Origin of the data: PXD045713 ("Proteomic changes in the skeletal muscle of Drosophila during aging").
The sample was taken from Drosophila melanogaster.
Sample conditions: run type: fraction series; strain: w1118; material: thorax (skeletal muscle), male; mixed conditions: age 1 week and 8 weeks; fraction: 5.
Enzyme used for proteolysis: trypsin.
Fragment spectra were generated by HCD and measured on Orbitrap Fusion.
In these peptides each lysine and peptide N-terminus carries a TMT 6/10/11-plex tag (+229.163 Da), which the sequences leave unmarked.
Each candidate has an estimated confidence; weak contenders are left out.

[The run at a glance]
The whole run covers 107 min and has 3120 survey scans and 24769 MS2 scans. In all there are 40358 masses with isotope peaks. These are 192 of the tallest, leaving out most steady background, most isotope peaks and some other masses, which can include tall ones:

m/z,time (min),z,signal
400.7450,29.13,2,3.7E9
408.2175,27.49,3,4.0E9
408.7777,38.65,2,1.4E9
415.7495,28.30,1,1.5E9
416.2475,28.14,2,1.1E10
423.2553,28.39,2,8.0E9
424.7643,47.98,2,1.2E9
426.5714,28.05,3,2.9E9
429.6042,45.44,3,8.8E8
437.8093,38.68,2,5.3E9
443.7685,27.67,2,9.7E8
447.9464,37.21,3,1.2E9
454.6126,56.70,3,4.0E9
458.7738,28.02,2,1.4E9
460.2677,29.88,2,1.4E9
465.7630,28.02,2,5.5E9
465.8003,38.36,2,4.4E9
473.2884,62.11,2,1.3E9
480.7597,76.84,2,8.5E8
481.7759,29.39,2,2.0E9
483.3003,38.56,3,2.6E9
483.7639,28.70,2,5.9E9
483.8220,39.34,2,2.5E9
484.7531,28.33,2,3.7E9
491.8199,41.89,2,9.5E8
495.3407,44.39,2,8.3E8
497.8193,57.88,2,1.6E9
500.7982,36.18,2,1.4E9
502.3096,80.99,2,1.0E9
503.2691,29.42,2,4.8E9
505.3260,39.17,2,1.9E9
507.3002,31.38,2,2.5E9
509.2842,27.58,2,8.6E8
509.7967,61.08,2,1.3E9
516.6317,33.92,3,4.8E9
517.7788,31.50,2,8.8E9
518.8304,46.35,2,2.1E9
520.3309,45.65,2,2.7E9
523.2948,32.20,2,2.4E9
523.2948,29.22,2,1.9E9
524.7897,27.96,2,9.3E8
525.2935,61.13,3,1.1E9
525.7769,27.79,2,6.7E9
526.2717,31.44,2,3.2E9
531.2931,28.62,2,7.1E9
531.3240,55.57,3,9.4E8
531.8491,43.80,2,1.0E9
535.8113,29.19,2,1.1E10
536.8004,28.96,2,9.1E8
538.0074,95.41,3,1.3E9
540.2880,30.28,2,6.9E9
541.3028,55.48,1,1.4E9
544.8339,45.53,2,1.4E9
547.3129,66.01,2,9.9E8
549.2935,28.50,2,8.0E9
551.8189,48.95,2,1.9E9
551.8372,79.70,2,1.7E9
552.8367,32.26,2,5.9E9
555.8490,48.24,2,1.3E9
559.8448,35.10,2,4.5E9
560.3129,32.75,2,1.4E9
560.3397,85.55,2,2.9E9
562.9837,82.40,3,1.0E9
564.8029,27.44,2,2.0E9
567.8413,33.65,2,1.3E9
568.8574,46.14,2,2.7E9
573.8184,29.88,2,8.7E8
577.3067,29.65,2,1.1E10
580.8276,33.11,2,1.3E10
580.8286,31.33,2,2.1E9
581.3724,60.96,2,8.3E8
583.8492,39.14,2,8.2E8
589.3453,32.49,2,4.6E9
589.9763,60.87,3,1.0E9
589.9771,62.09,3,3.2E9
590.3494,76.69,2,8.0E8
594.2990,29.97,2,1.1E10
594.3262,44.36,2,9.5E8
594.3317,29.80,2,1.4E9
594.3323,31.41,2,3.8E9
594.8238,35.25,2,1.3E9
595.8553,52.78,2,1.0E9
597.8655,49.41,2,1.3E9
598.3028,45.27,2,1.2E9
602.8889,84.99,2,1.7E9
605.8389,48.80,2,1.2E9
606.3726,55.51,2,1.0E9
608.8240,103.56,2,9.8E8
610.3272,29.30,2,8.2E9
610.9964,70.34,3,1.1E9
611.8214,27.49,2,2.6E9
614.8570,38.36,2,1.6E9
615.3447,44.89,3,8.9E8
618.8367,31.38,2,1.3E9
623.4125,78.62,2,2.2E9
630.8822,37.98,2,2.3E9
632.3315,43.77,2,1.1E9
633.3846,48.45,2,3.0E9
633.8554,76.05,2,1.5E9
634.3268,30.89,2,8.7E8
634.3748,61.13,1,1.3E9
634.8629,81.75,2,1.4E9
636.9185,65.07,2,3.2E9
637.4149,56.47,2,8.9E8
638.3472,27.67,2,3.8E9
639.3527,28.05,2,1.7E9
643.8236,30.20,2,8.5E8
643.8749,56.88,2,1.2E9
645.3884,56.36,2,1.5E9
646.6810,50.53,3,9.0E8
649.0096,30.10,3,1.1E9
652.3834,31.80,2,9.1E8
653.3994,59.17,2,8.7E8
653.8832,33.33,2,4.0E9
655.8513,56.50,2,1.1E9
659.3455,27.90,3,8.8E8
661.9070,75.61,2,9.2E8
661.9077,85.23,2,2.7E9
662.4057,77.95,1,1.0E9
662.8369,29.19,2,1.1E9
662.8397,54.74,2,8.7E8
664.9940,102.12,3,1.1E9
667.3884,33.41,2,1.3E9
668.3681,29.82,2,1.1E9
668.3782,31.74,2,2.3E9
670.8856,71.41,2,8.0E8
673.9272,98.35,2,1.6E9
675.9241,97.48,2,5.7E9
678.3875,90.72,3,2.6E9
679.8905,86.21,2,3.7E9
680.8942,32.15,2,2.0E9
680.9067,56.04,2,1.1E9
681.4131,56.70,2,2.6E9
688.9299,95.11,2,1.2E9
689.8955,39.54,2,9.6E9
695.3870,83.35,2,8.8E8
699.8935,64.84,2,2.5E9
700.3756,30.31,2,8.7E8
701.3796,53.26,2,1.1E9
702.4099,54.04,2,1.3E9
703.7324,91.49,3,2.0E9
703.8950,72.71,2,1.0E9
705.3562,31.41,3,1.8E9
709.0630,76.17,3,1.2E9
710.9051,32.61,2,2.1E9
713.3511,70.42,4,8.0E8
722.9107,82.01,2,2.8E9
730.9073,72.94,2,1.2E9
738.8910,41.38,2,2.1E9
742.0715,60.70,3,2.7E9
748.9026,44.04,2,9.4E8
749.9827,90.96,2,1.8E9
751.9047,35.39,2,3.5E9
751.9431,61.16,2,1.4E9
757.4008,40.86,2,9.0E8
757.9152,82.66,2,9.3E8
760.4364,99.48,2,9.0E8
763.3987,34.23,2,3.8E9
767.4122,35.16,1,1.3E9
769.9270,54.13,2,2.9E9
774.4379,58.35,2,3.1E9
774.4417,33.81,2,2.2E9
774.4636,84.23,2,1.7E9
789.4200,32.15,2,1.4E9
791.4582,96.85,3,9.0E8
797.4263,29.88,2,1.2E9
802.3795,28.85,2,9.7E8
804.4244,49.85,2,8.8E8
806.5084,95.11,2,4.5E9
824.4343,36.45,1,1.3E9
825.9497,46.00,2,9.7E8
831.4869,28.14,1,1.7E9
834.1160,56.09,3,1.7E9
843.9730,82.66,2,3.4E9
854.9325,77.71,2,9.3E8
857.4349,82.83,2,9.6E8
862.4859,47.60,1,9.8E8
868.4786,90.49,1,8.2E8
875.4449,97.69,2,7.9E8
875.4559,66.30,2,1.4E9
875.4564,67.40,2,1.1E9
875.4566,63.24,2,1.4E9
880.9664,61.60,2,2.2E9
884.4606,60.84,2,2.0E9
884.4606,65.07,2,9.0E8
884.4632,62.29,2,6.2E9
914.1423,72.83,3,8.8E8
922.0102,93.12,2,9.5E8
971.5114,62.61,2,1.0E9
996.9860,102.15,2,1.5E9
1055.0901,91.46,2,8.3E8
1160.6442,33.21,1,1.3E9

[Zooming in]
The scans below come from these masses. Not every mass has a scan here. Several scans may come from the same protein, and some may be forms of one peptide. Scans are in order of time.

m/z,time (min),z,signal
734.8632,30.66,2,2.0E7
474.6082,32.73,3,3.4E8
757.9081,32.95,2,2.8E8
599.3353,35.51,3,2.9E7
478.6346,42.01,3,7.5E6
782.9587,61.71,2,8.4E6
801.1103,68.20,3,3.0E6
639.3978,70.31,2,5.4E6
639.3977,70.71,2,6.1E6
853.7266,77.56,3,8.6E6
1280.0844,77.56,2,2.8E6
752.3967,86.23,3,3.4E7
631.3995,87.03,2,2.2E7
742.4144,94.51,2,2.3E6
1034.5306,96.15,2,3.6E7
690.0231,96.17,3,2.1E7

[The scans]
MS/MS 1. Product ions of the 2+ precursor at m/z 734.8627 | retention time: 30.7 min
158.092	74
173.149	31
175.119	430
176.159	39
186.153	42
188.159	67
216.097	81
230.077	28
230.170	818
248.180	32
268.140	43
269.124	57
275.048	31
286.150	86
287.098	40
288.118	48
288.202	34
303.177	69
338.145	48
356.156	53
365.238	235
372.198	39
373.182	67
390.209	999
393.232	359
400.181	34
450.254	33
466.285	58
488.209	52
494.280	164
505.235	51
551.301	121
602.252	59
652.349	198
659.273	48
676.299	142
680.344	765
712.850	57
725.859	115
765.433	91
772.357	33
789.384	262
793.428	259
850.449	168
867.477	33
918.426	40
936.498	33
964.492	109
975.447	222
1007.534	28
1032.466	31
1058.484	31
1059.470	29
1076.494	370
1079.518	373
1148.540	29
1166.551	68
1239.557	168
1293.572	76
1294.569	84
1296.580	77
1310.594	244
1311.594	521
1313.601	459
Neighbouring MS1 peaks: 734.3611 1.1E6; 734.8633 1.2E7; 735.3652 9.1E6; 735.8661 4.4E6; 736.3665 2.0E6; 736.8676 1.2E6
Assignment: YTGEIGNDSQR
Assignment confidence: very strong
Source protein: Tyrosine-protein phosphatase corkscrew (csw, P29349)
Ion assignments: y1-NH3 (158.092) | y1 (175.119) | SQ internal (216.097) | ND internal (230.077) | whole tag (230.170) | y2-NH3 (286.150) | GND internal (287.098) | TGE internal (288.118) | y2 (303.177) | a1 (365.238) | y3-H2O (372.198) | y3-NH3 (373.182) | y3 (390.209) | b1 (393.232) | IGND internal (400.181) | a2 (466.285) | y4-NH3 (488.209) | b2 (494.280) | y4 (505.235) | b3 (551.301) | y5-NH3 (602.252) | a4 (652.349) | y6-NH3 (659.273) | y6 (676.299) | b4 (680.344) | precursor-H2O++ (725.859) | a5 (765.433) | y7-NH3 (772.357) | y7 (789.384) | b5 (793.428) | b6 (850.449) | y8 (918.426) | a7 (936.498) | b7 (964.492) | y9 (975.447) | y10-H2O (1058.484) | y10-NH3 (1059.470) | y10 (1076.494) | b8 (1079.518) | b9-H2O (1148.540) | b9 (1166.551)

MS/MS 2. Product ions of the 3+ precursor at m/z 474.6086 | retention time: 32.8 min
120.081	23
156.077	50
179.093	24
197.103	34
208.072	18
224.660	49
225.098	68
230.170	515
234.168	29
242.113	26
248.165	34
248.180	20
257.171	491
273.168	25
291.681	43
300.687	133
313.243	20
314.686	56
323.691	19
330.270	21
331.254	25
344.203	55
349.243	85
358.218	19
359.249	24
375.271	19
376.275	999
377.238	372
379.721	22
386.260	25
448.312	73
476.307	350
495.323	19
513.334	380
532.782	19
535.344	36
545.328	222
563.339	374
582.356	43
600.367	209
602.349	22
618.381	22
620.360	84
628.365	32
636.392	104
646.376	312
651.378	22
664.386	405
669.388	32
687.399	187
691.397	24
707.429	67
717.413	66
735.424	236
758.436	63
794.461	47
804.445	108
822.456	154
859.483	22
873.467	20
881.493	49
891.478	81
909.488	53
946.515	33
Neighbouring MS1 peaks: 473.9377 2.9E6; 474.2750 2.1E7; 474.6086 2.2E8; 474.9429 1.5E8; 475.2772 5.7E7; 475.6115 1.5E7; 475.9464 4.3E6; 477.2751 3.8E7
Assignment: FVSTASSHK
Assignment confidence: very strong
Source protein: D.melanogaster coding region cloned by GAL4 enhancer trap line (Chchd3, Q24269)
Ion assignments: Imm-F (120.081) | SH-CO internal (197.103) | SH internal (225.098) | whole tag (230.170) | y2++ (257.171) | y3-H2O++ (291.681) | y3++ (300.687) | y4++ (344.203) | a1 (349.243) | y1-NH3 (359.249) | y1 (376.275) | b1 (377.238) | y5++ (379.721) | a2 (448.312) | b2 (476.307) | y2-H2O (495.323) | y2 (513.334) | a3 (535.344) | b3-H2O (545.328) | b3 (563.339) | y3-H2O (582.356) | y3 (600.367) | a4 (636.392) | b4-H2O (646.376) | b4 (664.386) | y4-H2O (669.388) | y4 (687.399) | a5 (707.429) | b5-H2O (717.413) | b5 (735.424) | y5 (758.436) | a6 (794.461) | b6-H2O (804.445) | b6 (822.456) | y6 (859.483) | a7 (881.493) | b7-H2O (891.478) | b7 (909.488) | y7 (946.515)

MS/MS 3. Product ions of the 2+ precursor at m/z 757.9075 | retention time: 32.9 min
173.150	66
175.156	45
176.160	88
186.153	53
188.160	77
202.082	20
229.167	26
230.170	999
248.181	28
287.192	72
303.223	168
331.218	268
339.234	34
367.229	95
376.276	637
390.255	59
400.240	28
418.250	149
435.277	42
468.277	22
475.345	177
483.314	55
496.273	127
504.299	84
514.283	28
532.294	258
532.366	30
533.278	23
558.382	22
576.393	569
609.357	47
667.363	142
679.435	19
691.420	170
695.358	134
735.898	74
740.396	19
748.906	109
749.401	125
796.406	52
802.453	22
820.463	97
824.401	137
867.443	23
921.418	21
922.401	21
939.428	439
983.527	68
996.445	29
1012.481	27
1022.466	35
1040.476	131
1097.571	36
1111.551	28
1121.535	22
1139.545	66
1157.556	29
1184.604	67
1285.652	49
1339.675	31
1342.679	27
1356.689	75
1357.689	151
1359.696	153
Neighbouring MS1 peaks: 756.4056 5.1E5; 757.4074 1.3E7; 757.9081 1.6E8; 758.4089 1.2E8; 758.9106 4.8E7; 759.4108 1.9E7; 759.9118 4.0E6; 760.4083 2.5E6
Assignment: TSNYEDTVK
Assignment confidence: very strong
Source protein: Probable phosphorylase b kinase regulatory subunit beta (CG8475, Q9VLS1)
Ion assignments: SN internal (202.082) | whole tag (230.170) | a1 (303.223) | b1 (331.218) | y1 (376.276) | a2 (390.255) | b2-H2O (400.240) | b2 (418.250) | y2 (475.345) | a3 (504.299) | b3-H2O (514.283) | b3 (532.294) | y3-H2O (558.382) | y3 (576.393) | a4 (667.363) | y4 (691.420) | b4 (695.358) | precursor-H2O++ (748.906) | precursor-NH3++ (749.401) | a5 (796.406) | y5-H2O (802.453) | y5 (820.463) | b5 (824.401) | b6-H2O (921.418) | b6-NH3 (922.401) | b6 (939.428) | y6 (983.527) | a7 (1012.481) | b7-H2O (1022.466) | b7 (1040.476) | y7 (1097.571) | a8 (1111.551) | b8-H2O (1121.535) | b8 (1139.545) | y8 (1184.604)

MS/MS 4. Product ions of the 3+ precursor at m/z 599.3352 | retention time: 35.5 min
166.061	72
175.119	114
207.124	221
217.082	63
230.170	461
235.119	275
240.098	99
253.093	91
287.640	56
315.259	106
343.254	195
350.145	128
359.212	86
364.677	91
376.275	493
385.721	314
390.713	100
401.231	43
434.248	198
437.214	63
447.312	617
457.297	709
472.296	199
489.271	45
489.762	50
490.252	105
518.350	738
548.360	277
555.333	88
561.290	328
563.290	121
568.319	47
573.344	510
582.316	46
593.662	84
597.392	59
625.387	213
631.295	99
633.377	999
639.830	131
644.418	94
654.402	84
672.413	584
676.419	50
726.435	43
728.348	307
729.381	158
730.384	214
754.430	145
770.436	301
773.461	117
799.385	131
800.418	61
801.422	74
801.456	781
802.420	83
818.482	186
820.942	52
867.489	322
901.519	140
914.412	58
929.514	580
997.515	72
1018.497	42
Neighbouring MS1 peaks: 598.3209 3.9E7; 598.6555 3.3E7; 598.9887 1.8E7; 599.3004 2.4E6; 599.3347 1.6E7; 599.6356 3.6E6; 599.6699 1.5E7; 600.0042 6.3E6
Assignment: IETVEQPHDAAK
Assignment confidence: very strong
Source protein: Uncharacterized protein, isoform A (Dmel\CG12105, Q9W0C9)
Ion assignments: PH-CO internal (207.124) | whole tag (230.170) | PH internal (235.119) | HD internal (253.093) | a1 (315.259) | b1 (343.254) | PHD internal (350.145) | y1 (376.275) | y5++ (385.721) | y6++ (434.248) | y2 (447.312) | b2 (472.296) | y7-H2O++ (489.271) | y7-NH3++ (489.762) | y3 (518.350) | b3-H2O (555.333) | b3 (573.344) | b8++ (582.316) | precursor-NH3+++ (593.662) | y4 (633.377) | b9++ (639.830) | a4 (644.418) | b4-H2O (654.402) | b4 (672.413) | y5 (770.436) | a5 (773.461) | b5 (801.456) | y6 (867.489) | a6 (901.519) | b6 (929.514)
Probable second peptide in the scan: EMAPAATDTQTAK, charge 3, m/z 598.32; its peaks: b2 (490.252) | y3 (548.360) | b3 (561.290) | y4 (676.419) | b5 (729.381) | b6 (800.418)

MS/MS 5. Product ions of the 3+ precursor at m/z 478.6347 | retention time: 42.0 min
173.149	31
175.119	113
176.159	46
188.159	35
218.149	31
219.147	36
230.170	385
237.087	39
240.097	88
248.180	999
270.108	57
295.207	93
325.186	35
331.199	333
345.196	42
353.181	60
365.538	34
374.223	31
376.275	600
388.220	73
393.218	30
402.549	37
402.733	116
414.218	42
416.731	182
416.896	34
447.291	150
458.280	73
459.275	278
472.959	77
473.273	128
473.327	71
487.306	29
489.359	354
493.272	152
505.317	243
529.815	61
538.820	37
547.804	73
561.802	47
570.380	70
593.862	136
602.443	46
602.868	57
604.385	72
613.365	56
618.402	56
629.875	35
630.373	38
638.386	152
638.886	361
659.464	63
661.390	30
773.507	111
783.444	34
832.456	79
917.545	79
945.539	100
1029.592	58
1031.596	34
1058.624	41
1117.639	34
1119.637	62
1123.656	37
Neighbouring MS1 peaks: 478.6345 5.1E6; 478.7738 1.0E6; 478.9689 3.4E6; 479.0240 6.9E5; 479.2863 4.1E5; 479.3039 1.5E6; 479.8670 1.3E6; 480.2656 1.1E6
Assignment: RM(ox)IEGILK
Assignment confidence: weak
Source protein: Elongin-B (EloB, O44226), if the peptide is right
Ion assignments: whole tag (230.170) | y1 (376.275) | b4++ (388.220) | b5++ (416.731) | precursor-NH3+++ (472.959) | b6++ (473.273) | y2 (489.359) | b7++ (529.815) | y3 (602.443) | a3 (618.402) | y4 (659.464) | b5 (832.456) | a6 (917.545) | b6 (945.539) | y7-NH3 (1031.596) | b7 (1058.624)

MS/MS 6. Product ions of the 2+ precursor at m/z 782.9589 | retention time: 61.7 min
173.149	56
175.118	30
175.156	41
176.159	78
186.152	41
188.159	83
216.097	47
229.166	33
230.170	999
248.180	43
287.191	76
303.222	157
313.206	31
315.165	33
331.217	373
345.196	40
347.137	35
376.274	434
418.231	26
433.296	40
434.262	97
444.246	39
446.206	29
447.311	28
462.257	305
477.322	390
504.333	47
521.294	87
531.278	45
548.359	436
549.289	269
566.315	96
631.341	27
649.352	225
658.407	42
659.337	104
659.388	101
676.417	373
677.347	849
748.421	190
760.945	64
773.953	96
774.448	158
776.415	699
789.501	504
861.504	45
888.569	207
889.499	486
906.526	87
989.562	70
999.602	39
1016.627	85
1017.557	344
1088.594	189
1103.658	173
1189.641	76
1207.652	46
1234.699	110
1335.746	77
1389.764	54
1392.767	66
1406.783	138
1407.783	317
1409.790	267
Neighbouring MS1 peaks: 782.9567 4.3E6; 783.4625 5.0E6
Assignment: TMSQVLQATK
Assignment confidence: very strong
Source protein: Nuclear pore complex protein Nup93-1 (Nup93-1, Q9XZ06)
Ion assignments: SQ internal (216.097) | whole tag (230.170) | a1 (303.222) | SQV internal (315.165) | b1 (331.217) | MSQ internal (347.137) | y1 (376.274) | a2 (434.262) | b2-H2O (444.246) | MSQV internal (446.206) | b2 (462.257) | y2 (477.322) | a3 (521.294) | b3-H2O (531.278) | y3 (548.359) | b3 (549.289) | a4 (649.352) | y4-H2O (658.407) | b4-H2O (659.337) | y4-NH3 (659.388) | y4 (676.417) | b4 (677.347) | a5 (748.421) | precursor-H2O++ (773.953) | precursor-NH3++ (774.448) | b5 (776.415) | y5 (789.501) | a6 (861.504) | y6 (888.569) | b6 (889.499) | a7 (989.562) | y7-NH3 (999.602) | y7 (1016.627) | b7 (1017.557) | b8 (1088.594) | y8 (1103.658) | b9 (1189.641) | y9 (1234.699)

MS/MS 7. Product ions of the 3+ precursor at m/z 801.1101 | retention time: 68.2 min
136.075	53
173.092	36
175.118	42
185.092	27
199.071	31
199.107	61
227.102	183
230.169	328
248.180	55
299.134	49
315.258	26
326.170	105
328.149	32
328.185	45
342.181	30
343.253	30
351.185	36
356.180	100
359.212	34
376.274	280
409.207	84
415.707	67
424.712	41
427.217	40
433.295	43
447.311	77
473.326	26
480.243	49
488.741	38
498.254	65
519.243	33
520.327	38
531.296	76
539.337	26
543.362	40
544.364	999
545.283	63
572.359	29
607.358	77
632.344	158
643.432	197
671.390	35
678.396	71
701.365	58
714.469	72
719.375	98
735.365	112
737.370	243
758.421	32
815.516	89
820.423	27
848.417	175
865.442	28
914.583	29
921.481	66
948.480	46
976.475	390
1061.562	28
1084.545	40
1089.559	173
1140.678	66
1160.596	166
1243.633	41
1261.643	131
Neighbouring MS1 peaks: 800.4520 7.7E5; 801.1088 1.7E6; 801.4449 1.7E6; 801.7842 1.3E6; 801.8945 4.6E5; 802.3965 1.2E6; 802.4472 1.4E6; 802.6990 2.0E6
Assignment: ETATSEQLATPEVTAVPAK
Assignment confidence: very strong
Source protein: Uncharacterized protein, isoform A (Dmel\CG12105, Q9W0C9)
Ion assignments: TA internal (173.092) | TP internal (199.107) | PE internal (227.102) | whole tag (230.169) | PEV internal (326.170) | TPE internal (328.149) | b1 (359.212) | y1 (376.274) | TPEV internal (427.217) | y2 (447.311) | PEVTA internal (498.254) | b3 (531.296) | y3 (544.364) | b4 (632.344) | y4 (643.432) | b5-H2O (701.365) | y5 (714.469) | b5 (719.375) | y6 (815.516) | a6 (820.423) | b6 (848.417) | y7 (914.583) | a7 (948.480) | b7 (976.475) | a8 (1061.562) | b8 (1089.559) | y9 (1140.678) | b9 (1160.596) | b10-H2O (1243.633) | b10 (1261.643)

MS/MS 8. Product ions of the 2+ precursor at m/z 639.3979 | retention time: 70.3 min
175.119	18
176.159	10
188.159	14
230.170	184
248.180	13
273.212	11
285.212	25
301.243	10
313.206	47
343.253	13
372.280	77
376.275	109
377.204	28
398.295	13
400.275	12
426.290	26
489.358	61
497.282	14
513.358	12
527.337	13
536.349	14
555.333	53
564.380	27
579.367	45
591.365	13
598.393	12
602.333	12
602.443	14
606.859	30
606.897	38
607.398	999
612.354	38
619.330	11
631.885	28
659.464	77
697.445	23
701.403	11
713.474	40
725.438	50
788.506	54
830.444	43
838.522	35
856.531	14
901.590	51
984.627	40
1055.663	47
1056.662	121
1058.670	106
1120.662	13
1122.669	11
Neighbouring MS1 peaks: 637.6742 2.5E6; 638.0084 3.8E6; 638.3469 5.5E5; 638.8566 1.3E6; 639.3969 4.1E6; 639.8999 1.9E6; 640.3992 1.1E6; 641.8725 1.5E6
Assignment: M(ox)IEGILK
Assignment confidence: strong
Source protein: Elongin-B (EloB, O44226)
Ion assignments: whole tag (230.170) | y1 (376.275) | b1 (377.204) | b2-CH4SO (426.290) | y2 (489.358) | b3-CH4SO (555.333) | y3 (602.443) | precursor-CH4SO++ (607.398) | b4-CH4SO (612.354) | b3 (619.330) | y4 (659.464) | b5-CH4SO (725.438) | y5 (788.506) | b6-CH4SO (838.522) | y6 (901.590)

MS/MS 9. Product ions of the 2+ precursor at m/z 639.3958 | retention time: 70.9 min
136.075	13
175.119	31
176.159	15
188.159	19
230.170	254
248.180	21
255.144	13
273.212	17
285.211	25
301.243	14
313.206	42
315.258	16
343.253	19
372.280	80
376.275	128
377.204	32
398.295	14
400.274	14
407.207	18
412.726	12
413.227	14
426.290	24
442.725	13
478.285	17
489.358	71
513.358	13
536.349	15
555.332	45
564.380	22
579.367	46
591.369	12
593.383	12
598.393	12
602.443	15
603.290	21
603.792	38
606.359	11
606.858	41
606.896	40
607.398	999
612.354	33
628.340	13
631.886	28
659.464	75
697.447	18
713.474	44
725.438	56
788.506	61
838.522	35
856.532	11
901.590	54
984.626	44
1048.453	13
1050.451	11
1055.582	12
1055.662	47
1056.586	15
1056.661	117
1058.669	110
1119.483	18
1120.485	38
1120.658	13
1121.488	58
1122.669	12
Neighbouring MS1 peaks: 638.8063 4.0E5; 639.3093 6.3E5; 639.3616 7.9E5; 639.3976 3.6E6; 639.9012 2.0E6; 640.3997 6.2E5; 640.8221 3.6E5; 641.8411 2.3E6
The same precursor as scan 8. Recurring here: scan 8's b1, y1, y2, y3, y4, y5 and y6.
Assignment: M(ox)IEGILK
Assignment confidence: strong
Source protein: Elongin-B (EloB, O44226)
Ion assignments: whole tag (230.170) | y1 (376.275) | b1 (377.204) | b2-CH4SO (426.290) | y2 (489.358) | b3-CH4SO (555.332) | y3 (602.443) | precursor-CH4SO++ (607.398) | b4-CH4SO (612.354) | y4 (659.464) | b5-CH4SO (725.438) | y5 (788.506) | b6-CH4SO (838.522) | y6 (901.590)

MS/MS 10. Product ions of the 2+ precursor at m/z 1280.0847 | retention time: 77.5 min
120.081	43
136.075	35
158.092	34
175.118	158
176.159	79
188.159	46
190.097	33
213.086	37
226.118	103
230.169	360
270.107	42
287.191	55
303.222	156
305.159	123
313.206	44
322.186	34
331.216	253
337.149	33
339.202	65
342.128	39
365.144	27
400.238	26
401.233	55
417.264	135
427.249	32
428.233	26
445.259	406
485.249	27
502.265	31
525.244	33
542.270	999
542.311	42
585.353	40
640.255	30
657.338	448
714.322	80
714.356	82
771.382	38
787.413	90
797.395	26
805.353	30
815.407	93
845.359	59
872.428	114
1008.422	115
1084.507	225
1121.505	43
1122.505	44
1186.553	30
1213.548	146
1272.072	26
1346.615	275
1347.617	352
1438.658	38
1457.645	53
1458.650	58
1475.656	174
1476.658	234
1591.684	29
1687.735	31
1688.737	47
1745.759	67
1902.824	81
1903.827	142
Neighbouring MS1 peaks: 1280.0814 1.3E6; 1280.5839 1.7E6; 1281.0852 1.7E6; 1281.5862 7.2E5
Assignment: TNPDGTGPDEPQIYMGDGYFR
Assignment confidence: very strong
Source protein: Uncharacterized protein (CG32194, A8JNV2)
Ion assignments: Imm-F (120.081) | Imm-Y (136.075) | y1-NH3 (158.092) | y1 (175.118) | PD internal (213.086) | PQ internal (226.118) | whole tag (230.169) | PDG internal (270.107) | a1 (303.222) | y2-NH3 (305.159) | y2 (322.186) | b1 (331.216) | PQI internal (339.202) | PDE internal (342.128) | a2 (417.264) | b2-H2O (427.249) | b2-NH3 (428.233) | b2 (445.259) | y3 (485.249) | PQIY internal (502.265) | y4-NH3 (525.244) | y4 (542.270) | b3 (542.311) | b4 (657.338) | y6 (714.322) | b5 (714.356) | a6 (787.413) | b6-H2O (797.395) | b6 (815.407) | y7 (845.359) | b7 (872.428) | y8 (1008.422) | b9 (1084.507) | y9 (1121.505) | y9 M+1 (1122.505) | b10 (1213.548) | y11 (1346.615) | y11 M+1 (1347.617) | b12 (1438.658) | y12-H2O (1457.645) | y12-H2O M+1 (1458.650) | y12 (1475.656) | y12 M+1 (1476.658) | y14 (1687.735) | y14 M+1 (1688.737) | y17 (1902.824) | y17 M+1 (1903.827)

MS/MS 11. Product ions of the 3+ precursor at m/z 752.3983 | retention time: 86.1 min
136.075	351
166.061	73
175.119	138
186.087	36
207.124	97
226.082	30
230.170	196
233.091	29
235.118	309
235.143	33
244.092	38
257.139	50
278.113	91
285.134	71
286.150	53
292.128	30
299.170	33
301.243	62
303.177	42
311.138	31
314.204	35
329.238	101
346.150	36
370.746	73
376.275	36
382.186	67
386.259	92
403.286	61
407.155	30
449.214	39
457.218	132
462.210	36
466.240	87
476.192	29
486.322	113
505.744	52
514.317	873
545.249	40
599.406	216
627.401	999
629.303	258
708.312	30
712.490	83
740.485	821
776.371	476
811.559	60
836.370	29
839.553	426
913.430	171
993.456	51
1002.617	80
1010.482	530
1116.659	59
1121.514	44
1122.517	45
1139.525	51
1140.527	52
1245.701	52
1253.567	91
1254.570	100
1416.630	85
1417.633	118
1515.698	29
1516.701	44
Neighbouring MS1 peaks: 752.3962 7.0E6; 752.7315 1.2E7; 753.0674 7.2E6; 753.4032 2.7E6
Assignment: VGQILVYNEPHFYYQR
Assignment confidence: very strong
Source protein: GH10876p (DNaseII, Q7JYM9)
Ion assignments: Imm-Y (136.075) | y1 (175.119) | GQ internal (186.087) | PH-CO internal (207.124) | NE-H2O internal (226.082) | whole tag (230.170) | PH internal (235.118) | NE internal (244.092) | HF-CO internal (257.139) | YN internal (278.113) | HF internal (285.134) | y2-NH3 (286.150) | YQ internal (292.128) | GQI internal (299.170) | a1 (301.243) | y2 (303.177) | FY internal (311.138) | b1 (329.238) | PHF internal (382.186) | b2 (386.259) | YNE internal (407.155) | y3-NH3 (449.214) | y6++ (457.218) | y3 (466.240) | a3 (486.322) | y7++ (505.744) | b3 (514.317) | PHFY internal (545.249) | a4 (599.406) | b4 (627.401) | y4 (629.303) | PHFYY internal (708.312) | a5 (712.490) | b5 (740.485) | y5 (776.371) | a6 (811.559) | PHFYYQ internal (836.370) | b6 (839.553) | y6 (913.430) | y7-NH3 (993.456) | b7 (1002.617) | y7 (1010.482) | b8 (1116.659) | y8-H2O (1121.514) | y8-H2O M+1 (1122.517) | y8 (1139.525) | y8 M+1 (1140.527) | b9 (1245.701) | y9 (1253.567) | y9 M+1 (1254.570) | y10 (1416.630) | y10 M+1 (1417.633) | y11 (1515.698) | y11 M+1 (1516.701)

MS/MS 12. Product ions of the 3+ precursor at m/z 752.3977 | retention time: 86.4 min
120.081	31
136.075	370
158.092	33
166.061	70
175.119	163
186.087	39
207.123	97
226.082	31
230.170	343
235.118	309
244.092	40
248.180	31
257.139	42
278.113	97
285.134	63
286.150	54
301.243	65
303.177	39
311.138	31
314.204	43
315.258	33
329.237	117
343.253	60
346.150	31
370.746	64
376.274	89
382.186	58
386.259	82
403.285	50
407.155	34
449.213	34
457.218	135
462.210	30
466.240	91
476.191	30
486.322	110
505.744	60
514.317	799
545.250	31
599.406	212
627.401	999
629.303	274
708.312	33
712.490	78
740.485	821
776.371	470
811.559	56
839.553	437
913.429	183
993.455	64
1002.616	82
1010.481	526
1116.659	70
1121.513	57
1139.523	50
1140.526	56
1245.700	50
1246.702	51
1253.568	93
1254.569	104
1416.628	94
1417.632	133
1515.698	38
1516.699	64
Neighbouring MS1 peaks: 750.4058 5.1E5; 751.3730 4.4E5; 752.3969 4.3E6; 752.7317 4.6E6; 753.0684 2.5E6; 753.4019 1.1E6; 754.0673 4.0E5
Same precursor as scan 11 and at about the same time. Shared peaks include that scan's y6, y6++, y7, y7++, y8, y9, y10 and y11.
Assignment: VGQILVYNEPHFYYQR
Assignment confidence: very strong
Source protein: GH10876p (DNaseII, Q7JYM9)
Ion assignments: Imm-F (120.081) | Imm-Y (136.075) | y1-NH3 (158.092) | y1 (175.119) | GQ internal (186.087) | PH-CO internal (207.123) | NE-H2O internal (226.082) | whole tag (230.170) | PH internal (235.118) | NE internal (244.092) | HF-CO internal (257.139) | YN internal (278.113) | HF internal (285.134) | y2-NH3 (286.150) | a1 (301.243) | y2 (303.177) | FY internal (311.138) | b1 (329.237) | PHF internal (382.186) | b2 (386.259) | YNE internal (407.155) | y3-NH3 (449.213) | y6++ (457.218) | y3 (466.240) | a3 (486.322) | y7++ (505.744) | b3 (514.317) | PHFY internal (545.250) | a4 (599.406) | b4 (627.401) | y4 (629.303) | PHFYY internal (708.312) | a5 (712.490) | b5 (740.485) | y5 (776.371) | a6 (811.559) | b6 (839.553) | y6 (913.429) | y7-NH3 (993.455) | b7 (1002.616) | y7 (1010.481) | b8 (1116.659) | y8-H2O (1121.513) | y8 (1139.523) | y8 M+1 (1140.526) | b9 (1245.700) | b9 M+1 (1246.702) | y9 (1253.568) | y9 M+1 (1254.569) | y10 (1416.628) | y10 M+1 (1417.632) | y11 (1515.698) | y11 M+1 (1516.699)

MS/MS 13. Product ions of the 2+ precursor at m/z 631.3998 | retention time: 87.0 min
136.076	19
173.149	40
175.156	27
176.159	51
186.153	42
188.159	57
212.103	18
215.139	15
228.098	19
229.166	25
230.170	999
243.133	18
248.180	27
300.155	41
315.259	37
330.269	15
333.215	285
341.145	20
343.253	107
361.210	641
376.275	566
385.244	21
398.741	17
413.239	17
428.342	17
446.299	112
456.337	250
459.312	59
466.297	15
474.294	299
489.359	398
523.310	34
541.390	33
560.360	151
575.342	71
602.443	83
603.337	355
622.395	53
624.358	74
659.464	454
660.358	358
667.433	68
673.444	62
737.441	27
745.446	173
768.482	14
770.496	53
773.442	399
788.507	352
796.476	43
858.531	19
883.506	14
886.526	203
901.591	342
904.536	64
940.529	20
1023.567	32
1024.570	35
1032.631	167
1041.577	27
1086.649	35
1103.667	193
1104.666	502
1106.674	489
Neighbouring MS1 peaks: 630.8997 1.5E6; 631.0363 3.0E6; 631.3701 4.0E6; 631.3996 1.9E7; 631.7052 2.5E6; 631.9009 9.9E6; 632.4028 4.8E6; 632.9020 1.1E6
Against scan 9, the neutral mass is about 15.99 Da lighter. The peaks in common include scan 9's y1, y2, y3, y4, y5 and y6. Moved by the same mass: scan 9's b1 to 361.210.
Assignment: MIEGILK
Assignment confidence: very strong
Source protein: Elongin-B (EloB, O44226)
Ion assignments: IE-CO internal (215.139) | whole tag (230.170) | IE internal (243.133) | IEG internal (300.155) | a1 (333.215) | b1 (361.210) | y1 (376.275) | IEGI internal (413.239) | a2 (446.299) | b2 (474.294) | y2 (489.359) | a3 (575.342) | y3 (602.443) | b3 (603.337) | precursor-H2O++ (622.395) | y4 (659.464) | b4 (660.358) | a5 (745.446) | y5-H2O (770.496) | b5 (773.442) | y5 (788.507) | a6 (858.531) | b6 (886.526) | y6 (901.591)
Probable second peptide in the scan: IIPNESGTLITM(ox)K, charge 3, m/z 631.04; its peaks: b2 (456.337) | y2 (523.310) | y3 (624.358) | b4 (667.433) | y4 (737.441) | b5 (796.476) | b6 (883.506) | b7 (940.529) | b8 (1041.577)

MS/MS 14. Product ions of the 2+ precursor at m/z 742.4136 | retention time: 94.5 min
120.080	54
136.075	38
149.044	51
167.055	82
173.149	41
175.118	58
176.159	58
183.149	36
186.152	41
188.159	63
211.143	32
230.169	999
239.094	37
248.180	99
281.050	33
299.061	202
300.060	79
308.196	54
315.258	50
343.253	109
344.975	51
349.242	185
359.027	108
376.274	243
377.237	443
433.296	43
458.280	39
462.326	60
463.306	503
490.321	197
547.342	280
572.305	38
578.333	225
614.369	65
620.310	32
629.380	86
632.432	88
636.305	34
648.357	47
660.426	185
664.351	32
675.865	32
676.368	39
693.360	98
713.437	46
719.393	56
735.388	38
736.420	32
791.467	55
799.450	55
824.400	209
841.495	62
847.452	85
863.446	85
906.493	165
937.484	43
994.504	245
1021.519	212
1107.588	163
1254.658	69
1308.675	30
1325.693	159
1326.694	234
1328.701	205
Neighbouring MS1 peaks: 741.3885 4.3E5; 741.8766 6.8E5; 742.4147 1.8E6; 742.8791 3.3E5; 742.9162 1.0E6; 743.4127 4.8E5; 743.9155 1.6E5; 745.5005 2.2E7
Assignment: FLGIMDDSK
Assignment confidence: very strong
Source protein: RE10231p (Dmel\CG4658, Q9VL57)
Ion assignments: Imm-F (120.080) | whole tag (230.169) | a1 (349.242) | y1 (376.274) | b1 (377.237) | a2 (462.326) | y2 (463.306) | b2 (490.321) | b3 (547.342) | y3 (578.333) | a4 (632.432) | b4 (660.426) | y4 (693.360) | b5 (791.467) | y5 (824.400) | b6 (906.493) | y6 (937.484) | y7 (994.504) | b7 (1021.519) | y8 (1107.588)

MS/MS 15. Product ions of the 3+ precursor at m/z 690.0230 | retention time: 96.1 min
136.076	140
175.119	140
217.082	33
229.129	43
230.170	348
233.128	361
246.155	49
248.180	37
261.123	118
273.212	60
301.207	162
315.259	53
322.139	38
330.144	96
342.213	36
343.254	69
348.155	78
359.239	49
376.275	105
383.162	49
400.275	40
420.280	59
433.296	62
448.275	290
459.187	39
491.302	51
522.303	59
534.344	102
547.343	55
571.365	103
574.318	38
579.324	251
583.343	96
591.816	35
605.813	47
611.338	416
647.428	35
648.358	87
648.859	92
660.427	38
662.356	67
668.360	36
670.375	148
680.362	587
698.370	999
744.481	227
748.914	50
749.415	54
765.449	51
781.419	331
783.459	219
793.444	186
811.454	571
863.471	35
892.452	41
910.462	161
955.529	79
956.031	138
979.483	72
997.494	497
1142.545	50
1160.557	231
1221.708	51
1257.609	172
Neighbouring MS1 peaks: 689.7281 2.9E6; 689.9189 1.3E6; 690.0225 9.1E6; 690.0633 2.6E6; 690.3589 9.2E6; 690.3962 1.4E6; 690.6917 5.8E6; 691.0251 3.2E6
Assignment: AFYSLPYSETTGYLAR
Assignment confidence: very strong
Source protein: Probable phosphorylase b kinase regulatory subunit beta (CG8475, Q9VLS1)
Ion assignments: Imm-Y (136.076) | y1 (175.119) | SE internal (217.082) | y2-NH3 (229.129) | whole tag (230.170) | PY-CO internal (233.128) | y2 (246.155) | PY internal (261.123) | a1 (273.212) | b1 (301.207) | TGY internal (322.139) | PYS-H2O internal (330.144) | y3-NH3 (342.213) | PYS internal (348.155) | y3 (359.239) | a2 (420.280) | b2 (448.275) | y4 (522.303) | y5 (579.324) | a3 (583.343) | b3 (611.338) | y6-H2O (662.356) | a4 (670.375) | b4 (698.370) | y7 (781.419) | a5 (783.459) | b5-H2O (793.444) | b5 (811.454) | y8-H2O (892.452) | y8 (910.462) | y9-H2O (979.483) | y9 (997.494) | y10-H2O (1142.545) | y10 (1160.557) | y11 (1257.609)

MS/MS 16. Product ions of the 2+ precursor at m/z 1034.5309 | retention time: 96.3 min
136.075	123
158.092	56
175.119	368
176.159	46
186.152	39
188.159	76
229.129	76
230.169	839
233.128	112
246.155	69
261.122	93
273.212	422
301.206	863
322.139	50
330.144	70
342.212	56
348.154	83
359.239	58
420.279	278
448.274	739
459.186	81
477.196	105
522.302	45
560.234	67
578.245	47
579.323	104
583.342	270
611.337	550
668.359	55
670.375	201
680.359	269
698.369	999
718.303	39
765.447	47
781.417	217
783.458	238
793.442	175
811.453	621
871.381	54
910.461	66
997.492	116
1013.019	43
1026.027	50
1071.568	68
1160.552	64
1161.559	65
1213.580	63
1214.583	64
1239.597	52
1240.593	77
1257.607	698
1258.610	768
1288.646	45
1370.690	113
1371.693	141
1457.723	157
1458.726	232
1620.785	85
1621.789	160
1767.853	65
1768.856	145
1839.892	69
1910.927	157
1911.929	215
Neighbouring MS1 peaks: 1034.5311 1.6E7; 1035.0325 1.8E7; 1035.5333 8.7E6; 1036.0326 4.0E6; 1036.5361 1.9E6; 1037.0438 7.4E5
Same neutral mass as scan 15, at another charge and at about the same time. Recurring here: scan 15's y3, y4, y5, y7, y8, y9, y10 and y11.
Assignment: AFYSLPYSETTGYLAR
Assignment confidence: very strong
Source protein: Probable phosphorylase b kinase regulatory subunit beta (CG8475, Q9VLS1)
Ion assignments: Imm-Y (136.075) | y1-NH3 (158.092) | y1 (175.119) | y2-NH3 (229.129) | whole tag (230.169) | PY-CO internal (233.128) | y2 (246.155) | PY internal (261.122) | a1 (273.212) | b1 (301.206) | TGY internal (322.139) | PYS-H2O internal (330.144) | y3-NH3 (342.212) | PYS internal (348.154) | y3 (359.239) | a2 (420.279) | b2 (448.274) | PYSE internal (477.196) | y4 (522.302) | PYSET internal (578.245) | y5 (579.323) | a3 (583.342) | b3 (611.337) | a4 (670.375) | b4-H2O (680.359) | b4 (698.369) | y7 (781.417) | a5 (783.458) | b5-H2O (793.442) | b5 (811.453) | y8 (910.461) | y9 (997.492) | b7 (1071.568) | y10 (1160.552) | y10 M+1 (1161.559) | y11-H2O (1239.597) | y11-H2O M+1 (1240.593) | y11 (1257.607) | y11 M+1 (1258.610) | y12 (1370.690) | y12 M+1 (1371.693) | y13 (1457.723) | y13 M+1 (1458.726) | y14 (1620.785) | y14 M+1 (1621.789) | y15 (1767.853)

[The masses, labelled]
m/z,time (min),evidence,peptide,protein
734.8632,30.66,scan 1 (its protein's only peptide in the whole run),YTGEIGNDSQR,csw (rests on one peptide)
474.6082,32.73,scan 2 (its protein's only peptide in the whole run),FVSTASSHK,Chchd3 (rests on one peptide)
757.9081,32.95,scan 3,TSNYEDTVK,CG8475
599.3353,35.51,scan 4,IETVEQPHDAAK,"Uncharacterized protein, isoform A (Q9W0C9)"
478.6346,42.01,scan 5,RM(ox)IEGILK (only a guess),"EloB, if the peptide is right"
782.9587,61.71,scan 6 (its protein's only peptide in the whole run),TMSQVLQATK,Nup93-1 (rests on one peptide)
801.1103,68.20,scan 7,ETATSEQLATPEVTAVPAK,"Uncharacterized protein, isoform A (Q9W0C9)"
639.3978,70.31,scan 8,M(ox)IEGILK,EloB
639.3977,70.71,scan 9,M(ox)IEGILK,EloB
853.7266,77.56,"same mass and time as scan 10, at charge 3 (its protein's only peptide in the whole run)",TNPDGTGPDEPQIYMGDGYFR,Uncharacterized protein (A8JNV2) (rests on one peptide)
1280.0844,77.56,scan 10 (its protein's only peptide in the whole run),TNPDGTGPDEPQIYMGDGYFR,Uncharacterized protein (A8JNV2) (rests on one peptide)
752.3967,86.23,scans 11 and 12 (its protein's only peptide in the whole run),VGQILVYNEPHFYYQR,DNaseII (rests on one peptide)
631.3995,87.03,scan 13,MIEGILK,EloB
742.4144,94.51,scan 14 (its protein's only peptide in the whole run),FLGIMDDSK,RE10231p (Q9VL57) (rests on one peptide)
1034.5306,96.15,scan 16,AFYSLPYSETTGYLAR,CG8475
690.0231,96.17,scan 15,AFYSLPYSETTGYLAR,CG8475

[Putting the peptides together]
- Scans 3, 15 and 16: 2 peptides of Probable phosphorylase b kinase regulatory subunit beta (CG8475, Q9VLS1). These scans cover residues 41-49 and 1044-1059 of its 1093 residues.
- Scans 4 and 7: 2 peptides of Uncharacterized protein, isoform A (Dmel\CG12105, Q9W0C9). These scans cover residues 1044-1062 and 1218-1229 of its 1509 residues.